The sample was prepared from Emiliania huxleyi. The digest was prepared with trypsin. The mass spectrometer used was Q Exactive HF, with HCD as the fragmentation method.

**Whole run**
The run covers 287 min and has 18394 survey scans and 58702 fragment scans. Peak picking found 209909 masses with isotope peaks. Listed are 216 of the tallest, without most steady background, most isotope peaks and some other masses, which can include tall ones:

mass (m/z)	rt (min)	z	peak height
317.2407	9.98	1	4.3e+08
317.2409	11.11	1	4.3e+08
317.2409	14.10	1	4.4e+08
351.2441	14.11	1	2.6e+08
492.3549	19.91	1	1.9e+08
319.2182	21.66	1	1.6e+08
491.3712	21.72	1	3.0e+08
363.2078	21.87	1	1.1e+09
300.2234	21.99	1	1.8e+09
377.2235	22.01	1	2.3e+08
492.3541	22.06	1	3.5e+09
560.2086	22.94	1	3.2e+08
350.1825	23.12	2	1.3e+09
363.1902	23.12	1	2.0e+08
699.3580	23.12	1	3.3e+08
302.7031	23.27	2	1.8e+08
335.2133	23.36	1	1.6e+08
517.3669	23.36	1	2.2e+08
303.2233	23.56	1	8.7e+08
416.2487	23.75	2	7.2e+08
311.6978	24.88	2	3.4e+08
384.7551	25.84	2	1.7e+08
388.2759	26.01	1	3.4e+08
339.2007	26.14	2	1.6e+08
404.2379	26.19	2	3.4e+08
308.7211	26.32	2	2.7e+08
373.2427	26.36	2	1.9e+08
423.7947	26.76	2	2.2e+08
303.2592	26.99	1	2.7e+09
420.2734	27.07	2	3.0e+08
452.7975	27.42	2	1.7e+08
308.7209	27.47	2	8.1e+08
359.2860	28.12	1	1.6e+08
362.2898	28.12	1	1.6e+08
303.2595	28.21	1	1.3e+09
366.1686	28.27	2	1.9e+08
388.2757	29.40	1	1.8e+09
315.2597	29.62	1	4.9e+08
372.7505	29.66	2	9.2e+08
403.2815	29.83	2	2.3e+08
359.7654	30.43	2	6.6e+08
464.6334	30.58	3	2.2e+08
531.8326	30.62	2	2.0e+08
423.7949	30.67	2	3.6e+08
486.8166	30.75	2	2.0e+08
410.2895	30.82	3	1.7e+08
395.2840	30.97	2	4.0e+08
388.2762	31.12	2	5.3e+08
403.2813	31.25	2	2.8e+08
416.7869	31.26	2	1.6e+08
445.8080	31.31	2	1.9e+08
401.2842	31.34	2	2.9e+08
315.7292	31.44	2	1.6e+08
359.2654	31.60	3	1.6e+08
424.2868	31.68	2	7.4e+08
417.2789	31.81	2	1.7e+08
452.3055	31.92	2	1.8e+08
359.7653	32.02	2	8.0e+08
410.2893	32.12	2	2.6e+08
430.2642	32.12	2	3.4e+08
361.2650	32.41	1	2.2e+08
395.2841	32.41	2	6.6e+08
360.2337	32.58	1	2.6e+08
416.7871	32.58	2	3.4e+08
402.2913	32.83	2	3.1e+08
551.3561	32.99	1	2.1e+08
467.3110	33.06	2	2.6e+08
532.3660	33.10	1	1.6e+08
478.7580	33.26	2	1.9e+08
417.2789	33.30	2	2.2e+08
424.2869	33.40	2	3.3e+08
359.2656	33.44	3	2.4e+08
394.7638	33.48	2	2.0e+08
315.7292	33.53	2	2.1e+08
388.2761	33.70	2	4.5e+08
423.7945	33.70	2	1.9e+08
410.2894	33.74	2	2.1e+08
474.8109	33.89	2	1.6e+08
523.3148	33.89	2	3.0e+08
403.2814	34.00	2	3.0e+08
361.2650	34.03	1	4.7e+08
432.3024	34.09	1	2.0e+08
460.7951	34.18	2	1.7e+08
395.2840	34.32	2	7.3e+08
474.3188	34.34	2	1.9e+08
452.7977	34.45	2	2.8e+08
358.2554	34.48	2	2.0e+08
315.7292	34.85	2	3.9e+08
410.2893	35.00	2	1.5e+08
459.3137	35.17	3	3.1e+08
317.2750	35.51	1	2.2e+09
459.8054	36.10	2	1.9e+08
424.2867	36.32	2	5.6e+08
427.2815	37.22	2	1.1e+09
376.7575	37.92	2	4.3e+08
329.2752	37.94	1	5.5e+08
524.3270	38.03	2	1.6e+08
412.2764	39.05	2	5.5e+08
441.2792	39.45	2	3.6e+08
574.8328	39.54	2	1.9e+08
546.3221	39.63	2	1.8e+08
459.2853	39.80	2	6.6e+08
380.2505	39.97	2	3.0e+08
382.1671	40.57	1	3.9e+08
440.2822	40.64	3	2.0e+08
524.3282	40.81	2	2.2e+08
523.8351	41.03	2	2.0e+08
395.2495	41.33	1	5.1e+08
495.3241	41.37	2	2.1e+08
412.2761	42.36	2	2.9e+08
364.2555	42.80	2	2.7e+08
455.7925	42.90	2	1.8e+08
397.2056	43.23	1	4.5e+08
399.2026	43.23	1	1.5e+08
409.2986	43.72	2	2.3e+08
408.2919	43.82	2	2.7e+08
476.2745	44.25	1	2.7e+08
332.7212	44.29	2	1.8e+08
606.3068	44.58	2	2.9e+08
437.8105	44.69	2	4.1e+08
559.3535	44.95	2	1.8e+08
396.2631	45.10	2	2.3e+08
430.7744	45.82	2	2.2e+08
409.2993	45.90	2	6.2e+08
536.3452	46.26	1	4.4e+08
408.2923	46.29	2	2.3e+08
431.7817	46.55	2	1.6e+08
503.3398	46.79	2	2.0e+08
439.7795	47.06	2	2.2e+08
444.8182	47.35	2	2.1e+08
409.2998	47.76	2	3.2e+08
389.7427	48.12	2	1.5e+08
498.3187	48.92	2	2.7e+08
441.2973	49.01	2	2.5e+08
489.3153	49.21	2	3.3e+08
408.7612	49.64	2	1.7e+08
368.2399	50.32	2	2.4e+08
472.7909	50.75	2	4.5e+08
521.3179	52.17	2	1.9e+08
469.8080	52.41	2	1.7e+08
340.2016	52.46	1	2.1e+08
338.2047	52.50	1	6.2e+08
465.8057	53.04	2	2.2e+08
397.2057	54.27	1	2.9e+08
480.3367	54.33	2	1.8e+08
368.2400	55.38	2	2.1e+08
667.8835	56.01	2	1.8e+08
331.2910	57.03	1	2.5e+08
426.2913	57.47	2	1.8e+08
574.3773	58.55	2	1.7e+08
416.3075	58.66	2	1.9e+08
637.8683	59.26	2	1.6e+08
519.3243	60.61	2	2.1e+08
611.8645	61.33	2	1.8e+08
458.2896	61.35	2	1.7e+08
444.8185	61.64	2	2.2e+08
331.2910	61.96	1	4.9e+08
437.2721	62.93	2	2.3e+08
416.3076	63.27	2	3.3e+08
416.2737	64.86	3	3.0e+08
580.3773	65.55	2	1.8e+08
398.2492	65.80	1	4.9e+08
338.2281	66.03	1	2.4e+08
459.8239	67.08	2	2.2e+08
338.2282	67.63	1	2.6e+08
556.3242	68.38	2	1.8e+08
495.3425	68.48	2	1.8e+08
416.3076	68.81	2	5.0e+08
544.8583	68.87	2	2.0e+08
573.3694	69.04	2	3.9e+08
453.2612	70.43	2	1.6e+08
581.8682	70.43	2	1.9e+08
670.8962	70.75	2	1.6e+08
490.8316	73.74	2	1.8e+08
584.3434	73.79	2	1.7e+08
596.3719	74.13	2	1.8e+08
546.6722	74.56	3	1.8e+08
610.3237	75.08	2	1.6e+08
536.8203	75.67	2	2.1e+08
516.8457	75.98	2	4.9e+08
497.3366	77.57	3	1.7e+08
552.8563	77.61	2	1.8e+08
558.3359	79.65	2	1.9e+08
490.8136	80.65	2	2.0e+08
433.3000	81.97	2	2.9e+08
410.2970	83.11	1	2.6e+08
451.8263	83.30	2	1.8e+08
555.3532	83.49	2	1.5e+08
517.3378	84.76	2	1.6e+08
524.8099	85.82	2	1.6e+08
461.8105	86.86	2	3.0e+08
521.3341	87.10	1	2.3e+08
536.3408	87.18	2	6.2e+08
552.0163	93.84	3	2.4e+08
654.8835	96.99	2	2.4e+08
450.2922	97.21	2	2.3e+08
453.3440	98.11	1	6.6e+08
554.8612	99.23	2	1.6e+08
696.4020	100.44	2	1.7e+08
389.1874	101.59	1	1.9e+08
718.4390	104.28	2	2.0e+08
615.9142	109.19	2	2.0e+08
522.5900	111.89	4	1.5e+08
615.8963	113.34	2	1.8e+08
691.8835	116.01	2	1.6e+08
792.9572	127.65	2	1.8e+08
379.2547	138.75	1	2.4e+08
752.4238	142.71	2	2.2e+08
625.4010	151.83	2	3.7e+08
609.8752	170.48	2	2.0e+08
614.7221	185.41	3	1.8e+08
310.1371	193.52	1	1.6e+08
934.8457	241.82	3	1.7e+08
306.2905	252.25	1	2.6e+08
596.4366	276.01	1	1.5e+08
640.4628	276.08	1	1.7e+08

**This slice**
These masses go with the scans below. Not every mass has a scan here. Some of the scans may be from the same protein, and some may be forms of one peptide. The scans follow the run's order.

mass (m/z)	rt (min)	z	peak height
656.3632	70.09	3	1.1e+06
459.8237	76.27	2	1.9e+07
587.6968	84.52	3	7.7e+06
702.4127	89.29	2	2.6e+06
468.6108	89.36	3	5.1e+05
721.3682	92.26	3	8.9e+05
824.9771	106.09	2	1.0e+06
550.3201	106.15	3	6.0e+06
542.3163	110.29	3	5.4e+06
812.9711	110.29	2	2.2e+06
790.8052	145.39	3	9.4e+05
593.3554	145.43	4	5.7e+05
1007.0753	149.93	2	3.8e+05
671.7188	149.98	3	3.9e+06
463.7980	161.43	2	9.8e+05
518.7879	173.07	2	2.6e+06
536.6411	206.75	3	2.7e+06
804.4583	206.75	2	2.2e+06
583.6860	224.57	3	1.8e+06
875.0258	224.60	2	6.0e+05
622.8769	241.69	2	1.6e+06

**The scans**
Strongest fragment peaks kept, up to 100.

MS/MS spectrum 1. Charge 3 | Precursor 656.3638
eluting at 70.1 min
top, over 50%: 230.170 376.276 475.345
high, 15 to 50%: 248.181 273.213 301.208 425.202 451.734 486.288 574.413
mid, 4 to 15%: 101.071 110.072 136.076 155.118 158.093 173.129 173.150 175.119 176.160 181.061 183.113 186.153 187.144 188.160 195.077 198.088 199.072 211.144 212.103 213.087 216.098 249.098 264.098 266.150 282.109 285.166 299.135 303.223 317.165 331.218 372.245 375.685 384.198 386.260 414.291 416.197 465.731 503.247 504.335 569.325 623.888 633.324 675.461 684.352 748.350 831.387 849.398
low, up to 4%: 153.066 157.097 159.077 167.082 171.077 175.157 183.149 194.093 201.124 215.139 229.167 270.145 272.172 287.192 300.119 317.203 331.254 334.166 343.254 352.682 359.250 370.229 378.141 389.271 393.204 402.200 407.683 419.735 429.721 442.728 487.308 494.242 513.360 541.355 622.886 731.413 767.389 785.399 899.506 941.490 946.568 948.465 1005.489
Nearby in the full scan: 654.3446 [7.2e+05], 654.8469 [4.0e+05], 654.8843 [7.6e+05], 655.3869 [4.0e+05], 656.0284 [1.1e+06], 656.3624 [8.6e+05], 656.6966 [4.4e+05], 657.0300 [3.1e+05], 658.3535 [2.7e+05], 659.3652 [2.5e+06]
Annotation: y1 (376.276); y2 (475.345); y3 (574.413); y4 (675.461); b1 (301.208); b2 (372.245); b3 (486.288); b4 (633.324); b5 (748.350); b6 (849.398); b7 (948.465); b8 (1005.489); y1-NH3 (359.250); b4-CH4SO (569.325); b5-CH4SO (684.352); b6-CH4SO (785.399); b6-H2O (831.387); b8-CH4SO (941.490); a1 (273.213); int. GAS-H2O (198.088); int. GAS (216.098); imm Q (101.071); tag ion (230.170)
Peptide matches:
  (tmt)-AANM(ox)DTVGASQTVVK(tmt) picked at isotope +1 [almost certain, 99%]
Protein: ABM domain-containing protein (EMIHUDRAFT_243518, R1E6P6)

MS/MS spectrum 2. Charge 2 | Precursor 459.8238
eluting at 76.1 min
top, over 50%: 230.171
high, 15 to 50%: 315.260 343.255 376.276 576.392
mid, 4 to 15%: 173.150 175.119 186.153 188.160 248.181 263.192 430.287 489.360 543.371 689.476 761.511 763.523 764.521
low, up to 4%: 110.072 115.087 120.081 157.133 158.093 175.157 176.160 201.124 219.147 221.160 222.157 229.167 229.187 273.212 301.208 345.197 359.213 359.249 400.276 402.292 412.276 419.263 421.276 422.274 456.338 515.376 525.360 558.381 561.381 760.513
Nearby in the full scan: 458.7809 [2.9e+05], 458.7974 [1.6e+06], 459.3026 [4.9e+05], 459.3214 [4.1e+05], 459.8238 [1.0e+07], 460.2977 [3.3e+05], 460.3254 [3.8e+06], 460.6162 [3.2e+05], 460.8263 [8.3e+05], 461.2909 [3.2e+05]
Annotation: none
Peptide matches: none found

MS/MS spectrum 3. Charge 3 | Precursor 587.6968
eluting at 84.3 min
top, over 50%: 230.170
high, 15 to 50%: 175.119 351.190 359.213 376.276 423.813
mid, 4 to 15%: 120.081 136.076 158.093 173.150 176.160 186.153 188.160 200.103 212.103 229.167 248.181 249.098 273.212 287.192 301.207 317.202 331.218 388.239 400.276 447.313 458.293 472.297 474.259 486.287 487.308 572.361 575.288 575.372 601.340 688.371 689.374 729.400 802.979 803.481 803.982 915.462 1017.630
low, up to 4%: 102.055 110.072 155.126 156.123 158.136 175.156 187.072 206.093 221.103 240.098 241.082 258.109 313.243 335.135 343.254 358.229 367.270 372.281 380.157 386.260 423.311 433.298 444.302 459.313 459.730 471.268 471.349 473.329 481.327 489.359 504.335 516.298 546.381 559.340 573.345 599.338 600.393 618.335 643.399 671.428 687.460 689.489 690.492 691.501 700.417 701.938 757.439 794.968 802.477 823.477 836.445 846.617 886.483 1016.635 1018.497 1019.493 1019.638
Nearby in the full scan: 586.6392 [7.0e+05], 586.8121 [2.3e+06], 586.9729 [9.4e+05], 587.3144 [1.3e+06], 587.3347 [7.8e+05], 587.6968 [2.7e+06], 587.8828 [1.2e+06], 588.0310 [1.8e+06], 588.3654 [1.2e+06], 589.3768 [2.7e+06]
Annotation: y1 (376.276); y2++ (367.270); y3 (846.617); y3++ (423.813); y4++ (481.327); y8++ (701.938); b1 (359.213); b2 (472.297); b3 (601.340); b4 (729.400); b6 (915.462); y6-NH3++ (572.361); a1 (331.218); a2 (444.302); a3 (573.345); imm E (102.055); tag ion (230.170)
Peptide matches:
  (tmt)-ELEQADLK(tmt)K(tmt) [almost certain, 99%]
Protein: Glycolipid transfer protein domain-containing protein (EMIHUDRAFT_423492, R1DIJ3)

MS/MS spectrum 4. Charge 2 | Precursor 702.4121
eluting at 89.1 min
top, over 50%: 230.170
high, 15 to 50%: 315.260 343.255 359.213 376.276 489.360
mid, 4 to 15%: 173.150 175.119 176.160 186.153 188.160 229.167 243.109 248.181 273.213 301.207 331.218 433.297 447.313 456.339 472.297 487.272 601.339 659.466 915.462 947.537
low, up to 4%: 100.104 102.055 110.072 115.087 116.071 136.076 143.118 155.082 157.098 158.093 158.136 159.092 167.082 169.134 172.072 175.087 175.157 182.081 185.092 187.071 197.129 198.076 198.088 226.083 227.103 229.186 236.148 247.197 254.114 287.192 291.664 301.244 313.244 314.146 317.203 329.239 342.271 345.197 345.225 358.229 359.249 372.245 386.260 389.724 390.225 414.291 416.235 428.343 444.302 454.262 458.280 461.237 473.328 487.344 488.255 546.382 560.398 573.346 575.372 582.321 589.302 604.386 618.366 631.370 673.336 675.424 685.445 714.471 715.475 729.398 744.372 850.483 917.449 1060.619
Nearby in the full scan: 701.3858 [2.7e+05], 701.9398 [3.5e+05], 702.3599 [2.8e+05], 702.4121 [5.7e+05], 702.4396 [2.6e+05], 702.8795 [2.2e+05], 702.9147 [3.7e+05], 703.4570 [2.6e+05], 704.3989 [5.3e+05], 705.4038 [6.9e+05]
Relative to scan 3, this peptide measures about 357.26 Da lighter. Shared peaks include that scan's b1, b2, b3, b4, b6 and y1. Moved by the same mass: that scan's y3 to 489.360 (y2 here).
Annotation: y1 (376.276); y2 (489.360); y3 (604.386); y4 (675.424); b1 (359.213); b2 (472.297); b3 (601.339); b4 (729.398); b6 (915.462); y1-NH3 (359.249); a1 (331.218); a2 (444.302); a3 (573.346); imm E (102.055); tag ion (230.170)
Peptide matches:
  (tmt)-ELEQADLK(tmt) [almost certain, 99%]
Protein: Glycolipid transfer protein domain-containing protein (EMIHUDRAFT_423492, R1DIJ3)

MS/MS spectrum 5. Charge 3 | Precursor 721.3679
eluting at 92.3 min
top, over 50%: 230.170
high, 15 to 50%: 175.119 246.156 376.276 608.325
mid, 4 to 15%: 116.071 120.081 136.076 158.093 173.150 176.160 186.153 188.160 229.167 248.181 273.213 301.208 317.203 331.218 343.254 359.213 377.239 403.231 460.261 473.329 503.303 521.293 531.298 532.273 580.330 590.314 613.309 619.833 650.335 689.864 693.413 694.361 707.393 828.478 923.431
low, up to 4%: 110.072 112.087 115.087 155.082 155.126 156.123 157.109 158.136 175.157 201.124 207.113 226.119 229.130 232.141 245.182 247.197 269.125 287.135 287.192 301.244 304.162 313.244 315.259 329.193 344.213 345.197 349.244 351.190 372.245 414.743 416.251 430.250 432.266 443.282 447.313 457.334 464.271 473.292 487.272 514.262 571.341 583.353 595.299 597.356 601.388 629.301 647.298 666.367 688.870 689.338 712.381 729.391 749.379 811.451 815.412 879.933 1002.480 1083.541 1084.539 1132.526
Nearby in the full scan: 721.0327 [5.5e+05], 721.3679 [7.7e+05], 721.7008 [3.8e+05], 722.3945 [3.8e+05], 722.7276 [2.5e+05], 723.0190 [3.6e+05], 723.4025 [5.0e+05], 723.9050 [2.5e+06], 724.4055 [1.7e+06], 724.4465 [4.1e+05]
Annotation: y1 (175.119); y2 (304.162); y3 (403.231); y4 (532.273); y5 (647.298); y8++ (619.833); b1 (359.213); b2 (460.261); b3 (531.298); b4 (694.361); b6 (923.431); b10++ (815.412); b11++ (879.933); y1-H2O (157.109); y1-NH3 (158.093); y2-NH3 (287.135); y4-H2O (514.262); b9-NH3++ (749.379); a1 (331.218); a2 (432.266); a3 (503.303); a4 (666.367); int. DSFK(tmt) (707.393); imm R-NH3 (112.087); imm F (120.081); imm Y (136.076); tag ion (230.170)
Peptide matches:
  (tmt)-ETAYNDSFK(tmt)DEVER picked at isotope +1 [almost certain, 99%]
Protein: SAM domain-containing protein (EHUX00137_LOCUS10249, A0A7S3RY01)

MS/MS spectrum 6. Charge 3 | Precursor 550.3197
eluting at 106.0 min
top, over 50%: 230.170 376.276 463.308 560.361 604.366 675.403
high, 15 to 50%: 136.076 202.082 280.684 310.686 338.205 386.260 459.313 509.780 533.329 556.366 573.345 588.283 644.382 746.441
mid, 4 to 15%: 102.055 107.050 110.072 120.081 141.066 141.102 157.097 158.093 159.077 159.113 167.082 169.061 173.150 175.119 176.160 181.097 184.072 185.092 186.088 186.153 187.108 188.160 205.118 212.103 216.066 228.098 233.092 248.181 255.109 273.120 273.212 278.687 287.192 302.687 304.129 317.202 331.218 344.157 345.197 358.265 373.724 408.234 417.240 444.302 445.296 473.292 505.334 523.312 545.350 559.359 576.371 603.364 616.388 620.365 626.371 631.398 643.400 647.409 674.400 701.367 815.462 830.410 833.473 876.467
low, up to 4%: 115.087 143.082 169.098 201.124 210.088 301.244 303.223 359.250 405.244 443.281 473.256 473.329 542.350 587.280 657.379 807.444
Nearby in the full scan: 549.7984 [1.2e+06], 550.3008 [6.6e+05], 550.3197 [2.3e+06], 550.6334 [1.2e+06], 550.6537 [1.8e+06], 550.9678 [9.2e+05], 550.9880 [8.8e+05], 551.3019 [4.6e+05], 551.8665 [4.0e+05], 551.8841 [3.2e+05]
Annotation: y1 (376.276); y2 (463.308); y3 (560.361); y3++ (280.684); y4 (631.398); b1 (287.192); b2 (386.260); b3 (533.329); b4 (604.366); b5 (675.403); b6 (746.441); b7 (833.473); y1-NH3 (359.250); y2-H2O (445.296); y3-H2O (542.350); b7-H2O (815.462); a2 (358.265); a3 (505.334); a4 (576.371); a5 (647.409); int. AA-CO (115.087); int. AS-H2O (141.066); int. AP-CO (141.102); int. AA (143.082); int. PS-CO (157.097); int. NA-CO (158.093); int. AS (159.077); int. PS-H2O (167.082); int. AP (169.098); int. SN-H2O (184.072); int. PS (185.092); int. NA (186.088); int. SN (202.082); int. ASN-H2O (255.109); int. ASN (273.120); int. AASN (344.157); imm F (120.081); tag ion (230.170)
Peptide matches:
  (tmt)-GVFAAASNAAPSK(tmt) [almost certain, 99%]
Protein: Glycolipid transfer protein domain-containing protein (EMIHUDRAFT_423492, R1DIJ3)

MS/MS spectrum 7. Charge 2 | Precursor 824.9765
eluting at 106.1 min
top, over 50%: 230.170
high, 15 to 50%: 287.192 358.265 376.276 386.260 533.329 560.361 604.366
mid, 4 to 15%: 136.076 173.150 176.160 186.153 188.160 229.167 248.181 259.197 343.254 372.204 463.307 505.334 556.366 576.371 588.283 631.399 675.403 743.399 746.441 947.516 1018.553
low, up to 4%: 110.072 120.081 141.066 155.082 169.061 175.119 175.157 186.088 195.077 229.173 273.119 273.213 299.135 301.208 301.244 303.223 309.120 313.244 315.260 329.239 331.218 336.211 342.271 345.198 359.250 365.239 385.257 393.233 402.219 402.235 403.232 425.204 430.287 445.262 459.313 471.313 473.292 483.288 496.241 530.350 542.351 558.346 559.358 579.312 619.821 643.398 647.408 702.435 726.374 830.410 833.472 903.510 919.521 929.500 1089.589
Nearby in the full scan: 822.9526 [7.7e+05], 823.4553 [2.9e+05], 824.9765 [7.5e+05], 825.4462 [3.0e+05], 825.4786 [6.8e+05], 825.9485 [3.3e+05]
The same neutral mass as scan 6, at another charge and at about the same time. Recurring here: that scan's b4, b5, b6, b7, y1, y2, y3 and y4.
Annotation: y1 (376.276); y2 (463.307); y3 (560.361); y4 (631.399); y5 (702.435); y7 (903.510); b1 (287.192); b2 (386.260); b3 (533.329); b4 (604.366); b5 (675.403); b6 (746.441); b7 (833.472); b8 (947.516); b9 (1018.553); b10 (1089.589); y1-NH3 (359.250); y3-H2O (542.351); b8-H2O (929.500); a1 (259.197); a2 (358.265); a3 (505.334); a4 (576.371); a5 (647.408); a8 (919.521); int. NA (186.088); int. ASN (273.119); imm F (120.081); tag ion (230.170)
Peptide matches:
  (tmt)-GVFAAASNAAPSK(tmt) [almost certain, 99%]
Protein: Glycolipid transfer protein domain-containing protein (EMIHUDRAFT_423492, R1DIJ3)

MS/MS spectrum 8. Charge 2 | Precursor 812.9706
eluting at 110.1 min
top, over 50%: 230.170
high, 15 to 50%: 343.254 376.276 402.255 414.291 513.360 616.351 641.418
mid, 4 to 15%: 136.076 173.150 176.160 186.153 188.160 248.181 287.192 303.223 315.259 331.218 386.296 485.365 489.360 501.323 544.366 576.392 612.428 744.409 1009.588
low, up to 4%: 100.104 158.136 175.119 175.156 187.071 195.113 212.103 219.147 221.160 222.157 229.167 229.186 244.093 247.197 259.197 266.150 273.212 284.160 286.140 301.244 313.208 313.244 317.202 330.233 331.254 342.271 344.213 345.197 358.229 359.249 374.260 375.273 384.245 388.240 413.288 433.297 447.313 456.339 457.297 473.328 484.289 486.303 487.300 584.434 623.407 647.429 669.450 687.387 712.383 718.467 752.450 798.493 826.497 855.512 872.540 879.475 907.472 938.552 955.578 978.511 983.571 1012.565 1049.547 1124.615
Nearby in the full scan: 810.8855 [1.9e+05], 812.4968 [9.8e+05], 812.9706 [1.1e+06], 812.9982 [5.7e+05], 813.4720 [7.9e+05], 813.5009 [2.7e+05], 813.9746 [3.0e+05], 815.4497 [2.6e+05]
Annotation: y1 (376.276); y2 (489.360); y3 (576.392); y4 (647.429); y5 (718.467); y7 (938.552); y8 (1009.588); y9 (1124.615); b1 (331.218); b2 (402.255); b3 (501.323); b4 (616.351); b5 (687.387); b6 (744.409); b7 (907.472); b8 (978.511); b9 (1049.547); y1-NH3 (359.249); b2-H2O (384.245); a1 (303.223); a2 (374.260); a3 (473.328); a7 (879.475); int. DAG (244.093); int. AVD (286.140); imm Y (136.076); tag ion (230.170)
Peptide matches:
  (tmt)-TAVDAGYAASIK(tmt) [almost certain, 99%]
Protein: Glycolipid transfer protein domain-containing protein (EMIHUDRAFT_423492, R1DIJ3)

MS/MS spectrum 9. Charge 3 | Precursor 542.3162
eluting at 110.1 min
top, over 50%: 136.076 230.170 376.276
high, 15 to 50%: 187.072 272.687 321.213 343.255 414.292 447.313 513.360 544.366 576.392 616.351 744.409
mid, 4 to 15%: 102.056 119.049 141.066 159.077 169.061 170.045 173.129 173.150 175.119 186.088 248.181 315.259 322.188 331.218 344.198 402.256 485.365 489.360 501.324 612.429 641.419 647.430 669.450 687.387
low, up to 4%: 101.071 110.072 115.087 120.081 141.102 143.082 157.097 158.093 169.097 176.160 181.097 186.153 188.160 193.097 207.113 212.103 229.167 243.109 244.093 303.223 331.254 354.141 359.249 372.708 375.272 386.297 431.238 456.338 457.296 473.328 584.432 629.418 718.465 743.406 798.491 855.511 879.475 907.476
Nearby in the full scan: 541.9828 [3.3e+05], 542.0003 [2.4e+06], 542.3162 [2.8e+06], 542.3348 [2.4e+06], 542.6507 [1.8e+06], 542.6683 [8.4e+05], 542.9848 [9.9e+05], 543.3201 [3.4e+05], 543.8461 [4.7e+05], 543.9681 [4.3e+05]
Same neutral mass as scan 8, in a different charge state and at about the same time. Recurring here: that scan's b5, b6, b7, y1, y2, y3, y4 and y5.
Annotation: y1 (376.276); y2 (489.360); y3 (576.392); y4 (647.430); y5 (718.465); b1 (331.218); b2 (402.256); b3 (501.324); b4 (616.351); b5 (687.387); b6 (744.409); b7 (907.476); y1-NH3 (359.249); y4-H2O (629.418); a1 (303.223); a3 (473.328); a7 (879.475); int. AA-CO (115.087); int. AS-H2O (141.066); int. AA (143.082); int. AS (159.077); int. DA (187.072); int. DAG (244.093); imm Y (136.076); tag ion (230.170)
Peptide matches:
  (tmt)-TAVDAGYAASIK(tmt) [almost certain, 99%]
Protein: Glycolipid transfer protein domain-containing protein (EMIHUDRAFT_423492, R1DIJ3)

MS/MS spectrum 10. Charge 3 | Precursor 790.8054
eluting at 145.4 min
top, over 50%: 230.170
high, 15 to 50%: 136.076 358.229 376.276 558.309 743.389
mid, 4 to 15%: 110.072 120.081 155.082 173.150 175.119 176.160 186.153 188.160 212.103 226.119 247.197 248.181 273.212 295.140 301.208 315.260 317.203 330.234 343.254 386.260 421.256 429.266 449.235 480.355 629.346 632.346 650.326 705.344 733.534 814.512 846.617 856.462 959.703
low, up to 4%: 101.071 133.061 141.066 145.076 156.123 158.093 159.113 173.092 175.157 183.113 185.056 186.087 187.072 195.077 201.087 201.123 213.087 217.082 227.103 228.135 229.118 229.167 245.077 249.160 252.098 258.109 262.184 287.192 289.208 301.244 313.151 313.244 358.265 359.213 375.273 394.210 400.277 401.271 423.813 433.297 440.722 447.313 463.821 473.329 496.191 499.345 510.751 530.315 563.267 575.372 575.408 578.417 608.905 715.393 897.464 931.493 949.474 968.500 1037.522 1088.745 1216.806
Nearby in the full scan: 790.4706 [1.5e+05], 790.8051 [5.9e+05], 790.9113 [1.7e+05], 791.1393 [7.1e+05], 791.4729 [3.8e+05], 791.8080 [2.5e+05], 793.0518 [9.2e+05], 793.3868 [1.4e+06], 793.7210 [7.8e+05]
Annotation: y1 (376.276); y2 (733.534); y3 (846.617); y3++ (423.813); y4 (959.703); y4++ (480.355); y5 (1088.745); y6 (1216.806); y6++ (608.905); y11++ (814.512); b1 (358.229); b2 (429.266); b3 (558.309); b4 (629.346); b5 (743.389); b7 (897.464); b8 (968.500); y1-H2O (358.265); b9-H2O (1037.522); a1 (330.234); a2 (401.271); a3 (530.315); a5 (715.393); int. PGA (226.119); int. PGAS (313.151); imm Q (101.071); tag ion (230.170)
Peptide matches:
  (tmt)-QAEANPGASVQELIK(tmt)K(tmt) [almost certain, 99%]
Protein: Glycolipid transfer protein domain-containing protein (EMIHUDRAFT_423492, R1DIJ3)

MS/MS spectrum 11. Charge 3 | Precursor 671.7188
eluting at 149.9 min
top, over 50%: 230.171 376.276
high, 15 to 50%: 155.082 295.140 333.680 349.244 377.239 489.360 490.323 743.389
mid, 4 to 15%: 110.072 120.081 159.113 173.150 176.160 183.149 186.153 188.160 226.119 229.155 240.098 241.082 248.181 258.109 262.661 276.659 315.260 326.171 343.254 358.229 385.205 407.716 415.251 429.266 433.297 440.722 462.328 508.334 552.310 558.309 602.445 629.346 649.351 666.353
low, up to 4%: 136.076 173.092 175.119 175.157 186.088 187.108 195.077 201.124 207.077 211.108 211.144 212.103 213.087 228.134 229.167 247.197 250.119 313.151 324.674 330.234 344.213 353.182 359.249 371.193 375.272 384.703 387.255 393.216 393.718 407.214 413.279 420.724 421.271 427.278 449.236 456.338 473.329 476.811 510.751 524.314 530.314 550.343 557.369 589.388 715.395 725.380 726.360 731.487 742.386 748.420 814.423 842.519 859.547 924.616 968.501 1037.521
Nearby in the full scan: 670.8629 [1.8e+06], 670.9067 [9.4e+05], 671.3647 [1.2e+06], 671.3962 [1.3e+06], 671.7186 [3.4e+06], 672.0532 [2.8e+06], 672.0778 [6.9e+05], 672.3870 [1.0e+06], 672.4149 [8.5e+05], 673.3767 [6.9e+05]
Compared with scan 10, this peptide measures about 357.26 Da lighter. Shared peaks include that scan's b1, b2, b3, b4, b5, b8 and y1. Moved by the same mass: that scan's y3 to 489.360 (y2 here), y4 to 602.445 (y3 here), y5 to 731.487 (y4 here), y6 to 859.547 (y5 here).
Annotation: y1 (376.276); y2 (489.360); y3 (602.445); y4 (731.487); y5 (859.547); b1 (358.229); b2 (429.266); b3 (558.309); b4 (629.346); b5 (743.389); b8 (968.501); y1-NH3 (359.249); y5-NH3 (842.519); y5-H2O++ (421.271); b5-H2O (725.380); b5-NH3 (726.360); b9-H2O (1037.521); a1 (330.234); a3 (530.314); a5 (715.395); int. PGA (226.119); int. PGAS (313.151); int. QEL-H2O (353.182); int. QEL (371.193); tag ion (230.171)
Peptide matches:
  (tmt)-QAEANPGASVQELIK(tmt) [almost certain, 99%]
Protein: Glycolipid transfer protein domain-containing protein (EMIHUDRAFT_423492, R1DIJ3)

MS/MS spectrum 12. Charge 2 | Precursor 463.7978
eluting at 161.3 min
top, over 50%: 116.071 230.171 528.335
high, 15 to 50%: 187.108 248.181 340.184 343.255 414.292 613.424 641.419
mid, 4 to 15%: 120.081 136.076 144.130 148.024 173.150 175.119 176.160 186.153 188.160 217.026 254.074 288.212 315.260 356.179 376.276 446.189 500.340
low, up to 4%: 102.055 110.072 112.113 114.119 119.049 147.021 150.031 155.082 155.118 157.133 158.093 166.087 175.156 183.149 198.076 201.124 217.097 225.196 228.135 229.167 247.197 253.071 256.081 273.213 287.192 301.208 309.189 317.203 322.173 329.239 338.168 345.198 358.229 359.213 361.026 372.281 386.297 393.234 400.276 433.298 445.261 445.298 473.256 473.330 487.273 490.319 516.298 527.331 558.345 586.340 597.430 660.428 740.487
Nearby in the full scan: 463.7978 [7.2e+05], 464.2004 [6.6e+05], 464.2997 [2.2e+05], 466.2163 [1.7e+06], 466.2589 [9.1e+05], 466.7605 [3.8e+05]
Annotation: y1 (116.071); y2 (187.108); b1 (343.255); b2 (414.292); b3 (528.335); b4 (641.419); b5 (740.487); a1 (315.260); a2 (386.297); a3 (500.340); a4 (613.424); int. NL (228.135); tag ion (230.171)
Peptide matches:
  (tmt)-IANLVAP [more likely than not, 65%]
Protein: SAM domain-containing protein (EHUX00137_LOCUS10249, A0A7S3RY01), if the peptide is right

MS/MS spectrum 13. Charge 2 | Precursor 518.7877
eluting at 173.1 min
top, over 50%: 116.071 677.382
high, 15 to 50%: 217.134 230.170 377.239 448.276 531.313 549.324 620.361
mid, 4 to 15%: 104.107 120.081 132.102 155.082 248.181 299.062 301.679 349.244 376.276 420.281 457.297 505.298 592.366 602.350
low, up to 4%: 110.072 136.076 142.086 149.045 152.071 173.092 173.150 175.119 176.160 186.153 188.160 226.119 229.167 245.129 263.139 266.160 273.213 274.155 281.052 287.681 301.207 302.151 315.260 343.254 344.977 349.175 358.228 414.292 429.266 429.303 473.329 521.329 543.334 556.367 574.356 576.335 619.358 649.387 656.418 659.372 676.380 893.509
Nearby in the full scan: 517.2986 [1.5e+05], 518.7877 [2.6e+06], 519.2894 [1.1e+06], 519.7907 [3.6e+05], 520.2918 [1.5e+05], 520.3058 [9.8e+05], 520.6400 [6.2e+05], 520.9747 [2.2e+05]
Annotation: y1 (116.071); y2 (263.139); b1 (377.239); b2 (448.276); b3 (549.324); b4 (620.361); b5 (677.382); y2-H2O (245.129); b3-H2O (531.313); b4-H2O (602.350); b5-H2O (659.372); a1 (349.244); a2 (420.281); a3 (521.329); a4 (592.366); a5 (649.387); int. GP (155.082); int. AT (173.092); int. AGP (226.119); int. GPF (302.151); imm F (120.081); tag ion (230.170)
Peptide matches:
  (tmt)-FATAGPFP [highly likely, 95%]
Protein: ABM domain-containing protein (EMIHUDRAFT_243518, R1E6P6)

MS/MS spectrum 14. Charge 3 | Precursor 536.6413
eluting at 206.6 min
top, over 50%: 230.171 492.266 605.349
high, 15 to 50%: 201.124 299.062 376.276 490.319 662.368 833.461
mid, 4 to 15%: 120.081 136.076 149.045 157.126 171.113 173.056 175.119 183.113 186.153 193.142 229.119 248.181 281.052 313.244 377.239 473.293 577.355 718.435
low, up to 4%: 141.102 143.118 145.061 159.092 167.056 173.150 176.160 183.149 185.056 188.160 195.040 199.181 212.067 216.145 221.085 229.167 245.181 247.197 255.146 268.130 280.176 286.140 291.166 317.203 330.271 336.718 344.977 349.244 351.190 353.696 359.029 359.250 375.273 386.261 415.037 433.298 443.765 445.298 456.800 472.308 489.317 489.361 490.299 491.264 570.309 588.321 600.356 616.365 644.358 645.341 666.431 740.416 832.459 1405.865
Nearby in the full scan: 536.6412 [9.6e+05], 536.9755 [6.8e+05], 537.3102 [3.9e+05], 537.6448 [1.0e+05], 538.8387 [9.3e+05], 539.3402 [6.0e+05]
Annotation: y1 (376.276); y2 (490.319); y4 (662.368); b1 (377.239); b2 (492.266); b3 (605.349); b4 (718.435); b5 (833.461); y1-NH3 (359.250); y2-H2O (472.308); y2-NH3 (473.293); y3-NH3 (588.321); y4-H2O (644.358); y4-NH3 (645.341); a1 (349.244); a3 (577.355); int. LG-CO (143.118); int. GD-CO (145.061); int. LG (171.113); int. GD (173.056); int. DL-CO (201.124); int. DL (229.119); int. DLG (286.140); imm F (120.081); tag ion (230.171)
Peptide matches:
  (tmt)-FDLLDLGDNK(tmt) [almost certain, 99%]
Protein: ABM domain-containing protein (EMIHUDRAFT_243518, R1E6P6)

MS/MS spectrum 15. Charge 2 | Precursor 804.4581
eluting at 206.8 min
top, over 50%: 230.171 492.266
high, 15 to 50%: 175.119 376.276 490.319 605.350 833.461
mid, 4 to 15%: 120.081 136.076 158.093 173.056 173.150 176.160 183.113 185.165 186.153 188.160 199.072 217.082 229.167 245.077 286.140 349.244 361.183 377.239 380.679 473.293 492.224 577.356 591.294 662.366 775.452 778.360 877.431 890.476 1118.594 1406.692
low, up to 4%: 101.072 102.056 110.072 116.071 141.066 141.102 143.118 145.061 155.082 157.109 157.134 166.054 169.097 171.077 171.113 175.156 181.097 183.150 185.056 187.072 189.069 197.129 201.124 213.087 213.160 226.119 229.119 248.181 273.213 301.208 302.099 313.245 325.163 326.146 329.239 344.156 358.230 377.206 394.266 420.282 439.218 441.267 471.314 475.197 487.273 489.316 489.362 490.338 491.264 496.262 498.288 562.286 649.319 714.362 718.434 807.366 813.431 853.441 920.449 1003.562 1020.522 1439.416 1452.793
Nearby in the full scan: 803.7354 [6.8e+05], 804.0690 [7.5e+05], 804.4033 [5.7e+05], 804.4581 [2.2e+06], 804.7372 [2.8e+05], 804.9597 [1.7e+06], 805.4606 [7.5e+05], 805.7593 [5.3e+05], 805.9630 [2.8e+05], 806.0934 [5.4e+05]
The same neutral mass as scan 14, at another charge and at about the same time. Shared peaks include that scan's b1, b2, b3, b4, b5, y1, y2 and y4.
Annotation: y1 (376.276); y2 (490.319); y4 (662.366); y5 (775.452); y6 (890.476); b1 (377.239); b2 (492.266); b3 (605.350); b4 (718.434); b5 (833.461); b7 (1003.562); b8 (1118.594); y2-NH3 (473.293); a1 (349.244); a3 (577.356); int. DLG (286.140); imm F (120.081); tag ion (230.171)
Peptide matches:
  (tmt)-FDLLDLGDNK(tmt) [almost certain, 99%]
Protein: ABM domain-containing protein (EMIHUDRAFT_243518, R1E6P6)

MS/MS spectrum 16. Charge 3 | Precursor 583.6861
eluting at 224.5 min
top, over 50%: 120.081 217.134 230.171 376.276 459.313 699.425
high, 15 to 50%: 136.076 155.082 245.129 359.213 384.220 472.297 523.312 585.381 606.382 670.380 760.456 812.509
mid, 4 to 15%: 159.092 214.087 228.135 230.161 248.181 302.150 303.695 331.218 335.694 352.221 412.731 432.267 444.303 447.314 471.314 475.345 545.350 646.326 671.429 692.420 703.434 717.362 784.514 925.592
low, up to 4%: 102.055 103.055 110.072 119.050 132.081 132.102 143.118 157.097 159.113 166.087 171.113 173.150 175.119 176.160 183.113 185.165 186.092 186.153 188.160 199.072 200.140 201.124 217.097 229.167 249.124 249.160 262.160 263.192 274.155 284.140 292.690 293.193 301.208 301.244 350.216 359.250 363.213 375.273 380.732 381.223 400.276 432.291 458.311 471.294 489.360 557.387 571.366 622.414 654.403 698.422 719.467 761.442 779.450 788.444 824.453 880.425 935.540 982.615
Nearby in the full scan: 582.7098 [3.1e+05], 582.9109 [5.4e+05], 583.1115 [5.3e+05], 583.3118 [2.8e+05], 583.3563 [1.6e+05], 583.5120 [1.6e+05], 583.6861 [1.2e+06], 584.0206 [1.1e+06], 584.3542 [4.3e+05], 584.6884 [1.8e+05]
Annotation: y1 (376.276); y2 (523.312); y2++ (262.160); y3 (670.380); y3++ (335.694); y4++ (384.220); y5 (824.453); y5++ (412.731); b1 (359.213); b2 (472.297); b3 (585.381); b4 (699.425); b5 (812.509); b6 (925.592); b7 (982.615); y1-NH3 (359.250); y2-CH4SO (459.313); y2-CH4SO++ (230.161); y3-CH4SO (606.382); y3-CH4SO++ (303.695); y4-CH4SO (703.434); y4-CH4SO++ (352.221); y5-CH4SO (760.456); y5-CH4SO++ (380.732); a1 (331.218); a2 (444.303); a3 (557.387); a4 (671.429); a5 (784.514); int. LG-CO (143.118); int. GP (155.082); int. LG (171.113); int. LN-CO (200.140); int. PF-CO (217.134); int. LN (228.135); int. PF (245.129); int. GPF (302.150); imm E (102.055); imm F (120.081); tag ion (230.171)
Peptide matches:
  (tmt)-EILNILGPFM(ox)K(tmt) [almost certain, 99%]
Protein: Glycolipid transfer protein domain-containing protein (EMIHUDRAFT_423492, R1DIJ3)

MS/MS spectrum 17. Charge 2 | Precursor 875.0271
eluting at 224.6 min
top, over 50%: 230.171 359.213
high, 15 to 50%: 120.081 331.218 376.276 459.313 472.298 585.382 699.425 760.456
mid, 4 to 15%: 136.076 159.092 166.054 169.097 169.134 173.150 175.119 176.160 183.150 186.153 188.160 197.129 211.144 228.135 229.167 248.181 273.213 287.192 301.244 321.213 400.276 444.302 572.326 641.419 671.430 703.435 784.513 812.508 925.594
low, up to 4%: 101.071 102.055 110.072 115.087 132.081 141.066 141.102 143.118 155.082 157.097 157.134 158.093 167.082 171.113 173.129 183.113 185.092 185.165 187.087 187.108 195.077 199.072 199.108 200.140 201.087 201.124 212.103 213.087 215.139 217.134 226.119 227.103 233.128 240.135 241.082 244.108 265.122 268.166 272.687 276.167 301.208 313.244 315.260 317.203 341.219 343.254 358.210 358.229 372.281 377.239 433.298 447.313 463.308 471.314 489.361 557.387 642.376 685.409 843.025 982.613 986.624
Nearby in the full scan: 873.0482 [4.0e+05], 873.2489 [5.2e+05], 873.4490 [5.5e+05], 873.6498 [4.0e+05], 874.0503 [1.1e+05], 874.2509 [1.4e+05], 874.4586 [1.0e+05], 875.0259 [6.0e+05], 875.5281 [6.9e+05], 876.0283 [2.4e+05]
The same neutral mass as scan 16, in a different charge state and at about the same time. The peaks in common include scan 16's b1, b2, b3, b4, b5, b6, b7 and y1.
Annotation: y1 (376.276); b1 (359.213); b2 (472.298); b3 (585.382); b4 (699.425); b5 (812.508); b6 (925.594); b7 (982.613); y2-CH4SO (459.313); y4-CH4SO (703.435); y5-CH4SO (760.456); y7-CH4SO (986.624); a1 (331.218); a2 (444.302); a3 (557.387); a4 (671.430); a5 (784.513); precursor-CH4SO++ (843.025); int. LGP (268.166); int. ILN (341.219); imm E (102.055); imm F (120.081); tag ion (230.171)
Peptide matches:
  (tmt)-EILNILGPFM(ox)K(tmt) [almost certain, 98%]
Protein: Glycolipid transfer protein domain-containing protein (EMIHUDRAFT_423492, R1DIJ3)

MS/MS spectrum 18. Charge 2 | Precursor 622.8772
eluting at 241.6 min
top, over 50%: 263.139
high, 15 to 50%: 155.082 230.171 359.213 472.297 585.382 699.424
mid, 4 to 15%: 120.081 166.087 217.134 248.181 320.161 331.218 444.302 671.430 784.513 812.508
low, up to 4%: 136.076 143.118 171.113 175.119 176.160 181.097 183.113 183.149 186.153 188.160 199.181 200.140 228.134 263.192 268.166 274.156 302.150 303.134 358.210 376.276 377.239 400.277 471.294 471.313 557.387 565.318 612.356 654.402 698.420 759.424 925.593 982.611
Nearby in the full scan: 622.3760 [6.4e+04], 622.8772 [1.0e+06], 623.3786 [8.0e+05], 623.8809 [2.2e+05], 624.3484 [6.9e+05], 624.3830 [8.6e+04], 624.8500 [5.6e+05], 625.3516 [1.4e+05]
Compared with scan 16, this peptide measures about 504.30 Da lighter. The peaks in common include scan 16's b1, b2, b3, b4, b5, b6 and b7. Moved by the same mass: scan 16's y3 to 166.087 (y1 here), y5 to 320.161 (y3 here).
Annotation: y1 (166.087); y2 (263.139); y3 (320.161); b1 (359.213); b2 (472.297); b3 (585.382); b4 (699.424); b5 (812.508); b6 (925.593); b7 (982.611); y3-H2O (302.150); a1 (331.218); a2 (444.302); a3 (557.387); a4 (671.430); a5 (784.513); int. LG-CO (143.118); int. GP (155.082); int. LG (171.113); int. LN-CO (200.140); int. LN (228.134); int. LGP (268.166); imm F (120.081); tag ion (230.171)
Peptide matches:
  (tmt)-EILNILGPF [almost certain, 99%]
Protein: Glycolipid transfer protein domain-containing protein (EMIHUDRAFT_423492, R1DIJ3)

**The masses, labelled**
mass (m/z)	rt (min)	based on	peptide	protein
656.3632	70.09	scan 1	(tmt)-AANM(ox)DTVGASQTVVK(tmt) picked at isotope +1	ABM domain-containing protein (R1E6P6)
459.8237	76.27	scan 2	unassigned	-
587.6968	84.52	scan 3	(tmt)-ELEQADLK(tmt)K(tmt)	Glycolipid transfer protein domain-containing protein (R1DIJ3)
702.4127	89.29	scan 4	(tmt)-ELEQADLK(tmt)	Glycolipid transfer protein domain-containing protein (R1DIJ3)
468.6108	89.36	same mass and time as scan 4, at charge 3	(tmt)-ELEQADLK(tmt)	Glycolipid transfer protein domain-containing protein (R1DIJ3)
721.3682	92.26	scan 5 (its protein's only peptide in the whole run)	(tmt)-ETAYNDSFK(tmt)DEVER picked at isotope +1	SAM domain-containing protein (A0A7S3RY01) (rests on one peptide)
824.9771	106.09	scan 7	(tmt)-GVFAAASNAAPSK(tmt)	Glycolipid transfer protein domain-containing protein (R1DIJ3)
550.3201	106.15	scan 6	(tmt)-GVFAAASNAAPSK(tmt)	Glycolipid transfer protein domain-containing protein (R1DIJ3)
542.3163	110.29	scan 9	(tmt)-TAVDAGYAASIK(tmt)	Glycolipid transfer protein domain-containing protein (R1DIJ3)
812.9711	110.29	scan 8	(tmt)-TAVDAGYAASIK(tmt)	Glycolipid transfer protein domain-containing protein (R1DIJ3)
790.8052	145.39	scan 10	(tmt)-QAEANPGASVQELIK(tmt)K(tmt)	Glycolipid transfer protein domain-containing protein (R1DIJ3)
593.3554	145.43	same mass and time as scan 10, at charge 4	(tmt)-QAEANPGASVQELIK(tmt)K(tmt)	Glycolipid transfer protein domain-containing protein (R1DIJ3)
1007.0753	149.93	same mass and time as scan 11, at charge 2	(tmt)-QAEANPGASVQELIK(tmt)	Glycolipid transfer protein domain-containing protein (R1DIJ3)
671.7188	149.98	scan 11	(tmt)-QAEANPGASVQELIK(tmt)	Glycolipid transfer protein domain-containing protein (R1DIJ3)
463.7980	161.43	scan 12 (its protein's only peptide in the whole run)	(tmt)-IANLVAP (uncertain)	SAM domain-containing protein (A0A7S3RY01), if the peptide is right (rests on one peptide)
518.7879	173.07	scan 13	(tmt)-FATAGPFP	ABM domain-containing protein (R1E6P6)
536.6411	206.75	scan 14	(tmt)-FDLLDLGDNK(tmt)	ABM domain-containing protein (R1E6P6)
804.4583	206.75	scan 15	(tmt)-FDLLDLGDNK(tmt)	ABM domain-containing protein (R1E6P6)
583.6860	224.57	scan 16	(tmt)-EILNILGPFM(ox)K(tmt)	Glycolipid transfer protein domain-containing protein (R1DIJ3)
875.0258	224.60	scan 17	(tmt)-EILNILGPFM(ox)K(tmt)	Glycolipid transfer protein domain-containing protein (R1DIJ3)
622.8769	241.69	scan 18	(tmt)-EILNILGPF	Glycolipid transfer protein domain-containing protein (R1DIJ3)

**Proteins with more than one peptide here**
- Scans 1, 13, 14 and 15: 3 peptides of ABM domain-containing protein (EMIHUDRAFT_243518, R1E6P6). These scans cover residues 39-48 and 78-100 of its 100 residues.
- Scans 3, 4, 6, 7, 8, 9, 10, 11, 16, 17 and 18: 8 peptides of Glycolipid transfer protein domain-containing protein (EMIHUDRAFT_423492, R1DIJ3). These scans cover residues 65-89, 140-151, 160-172 and 199-209 of its 226 residues.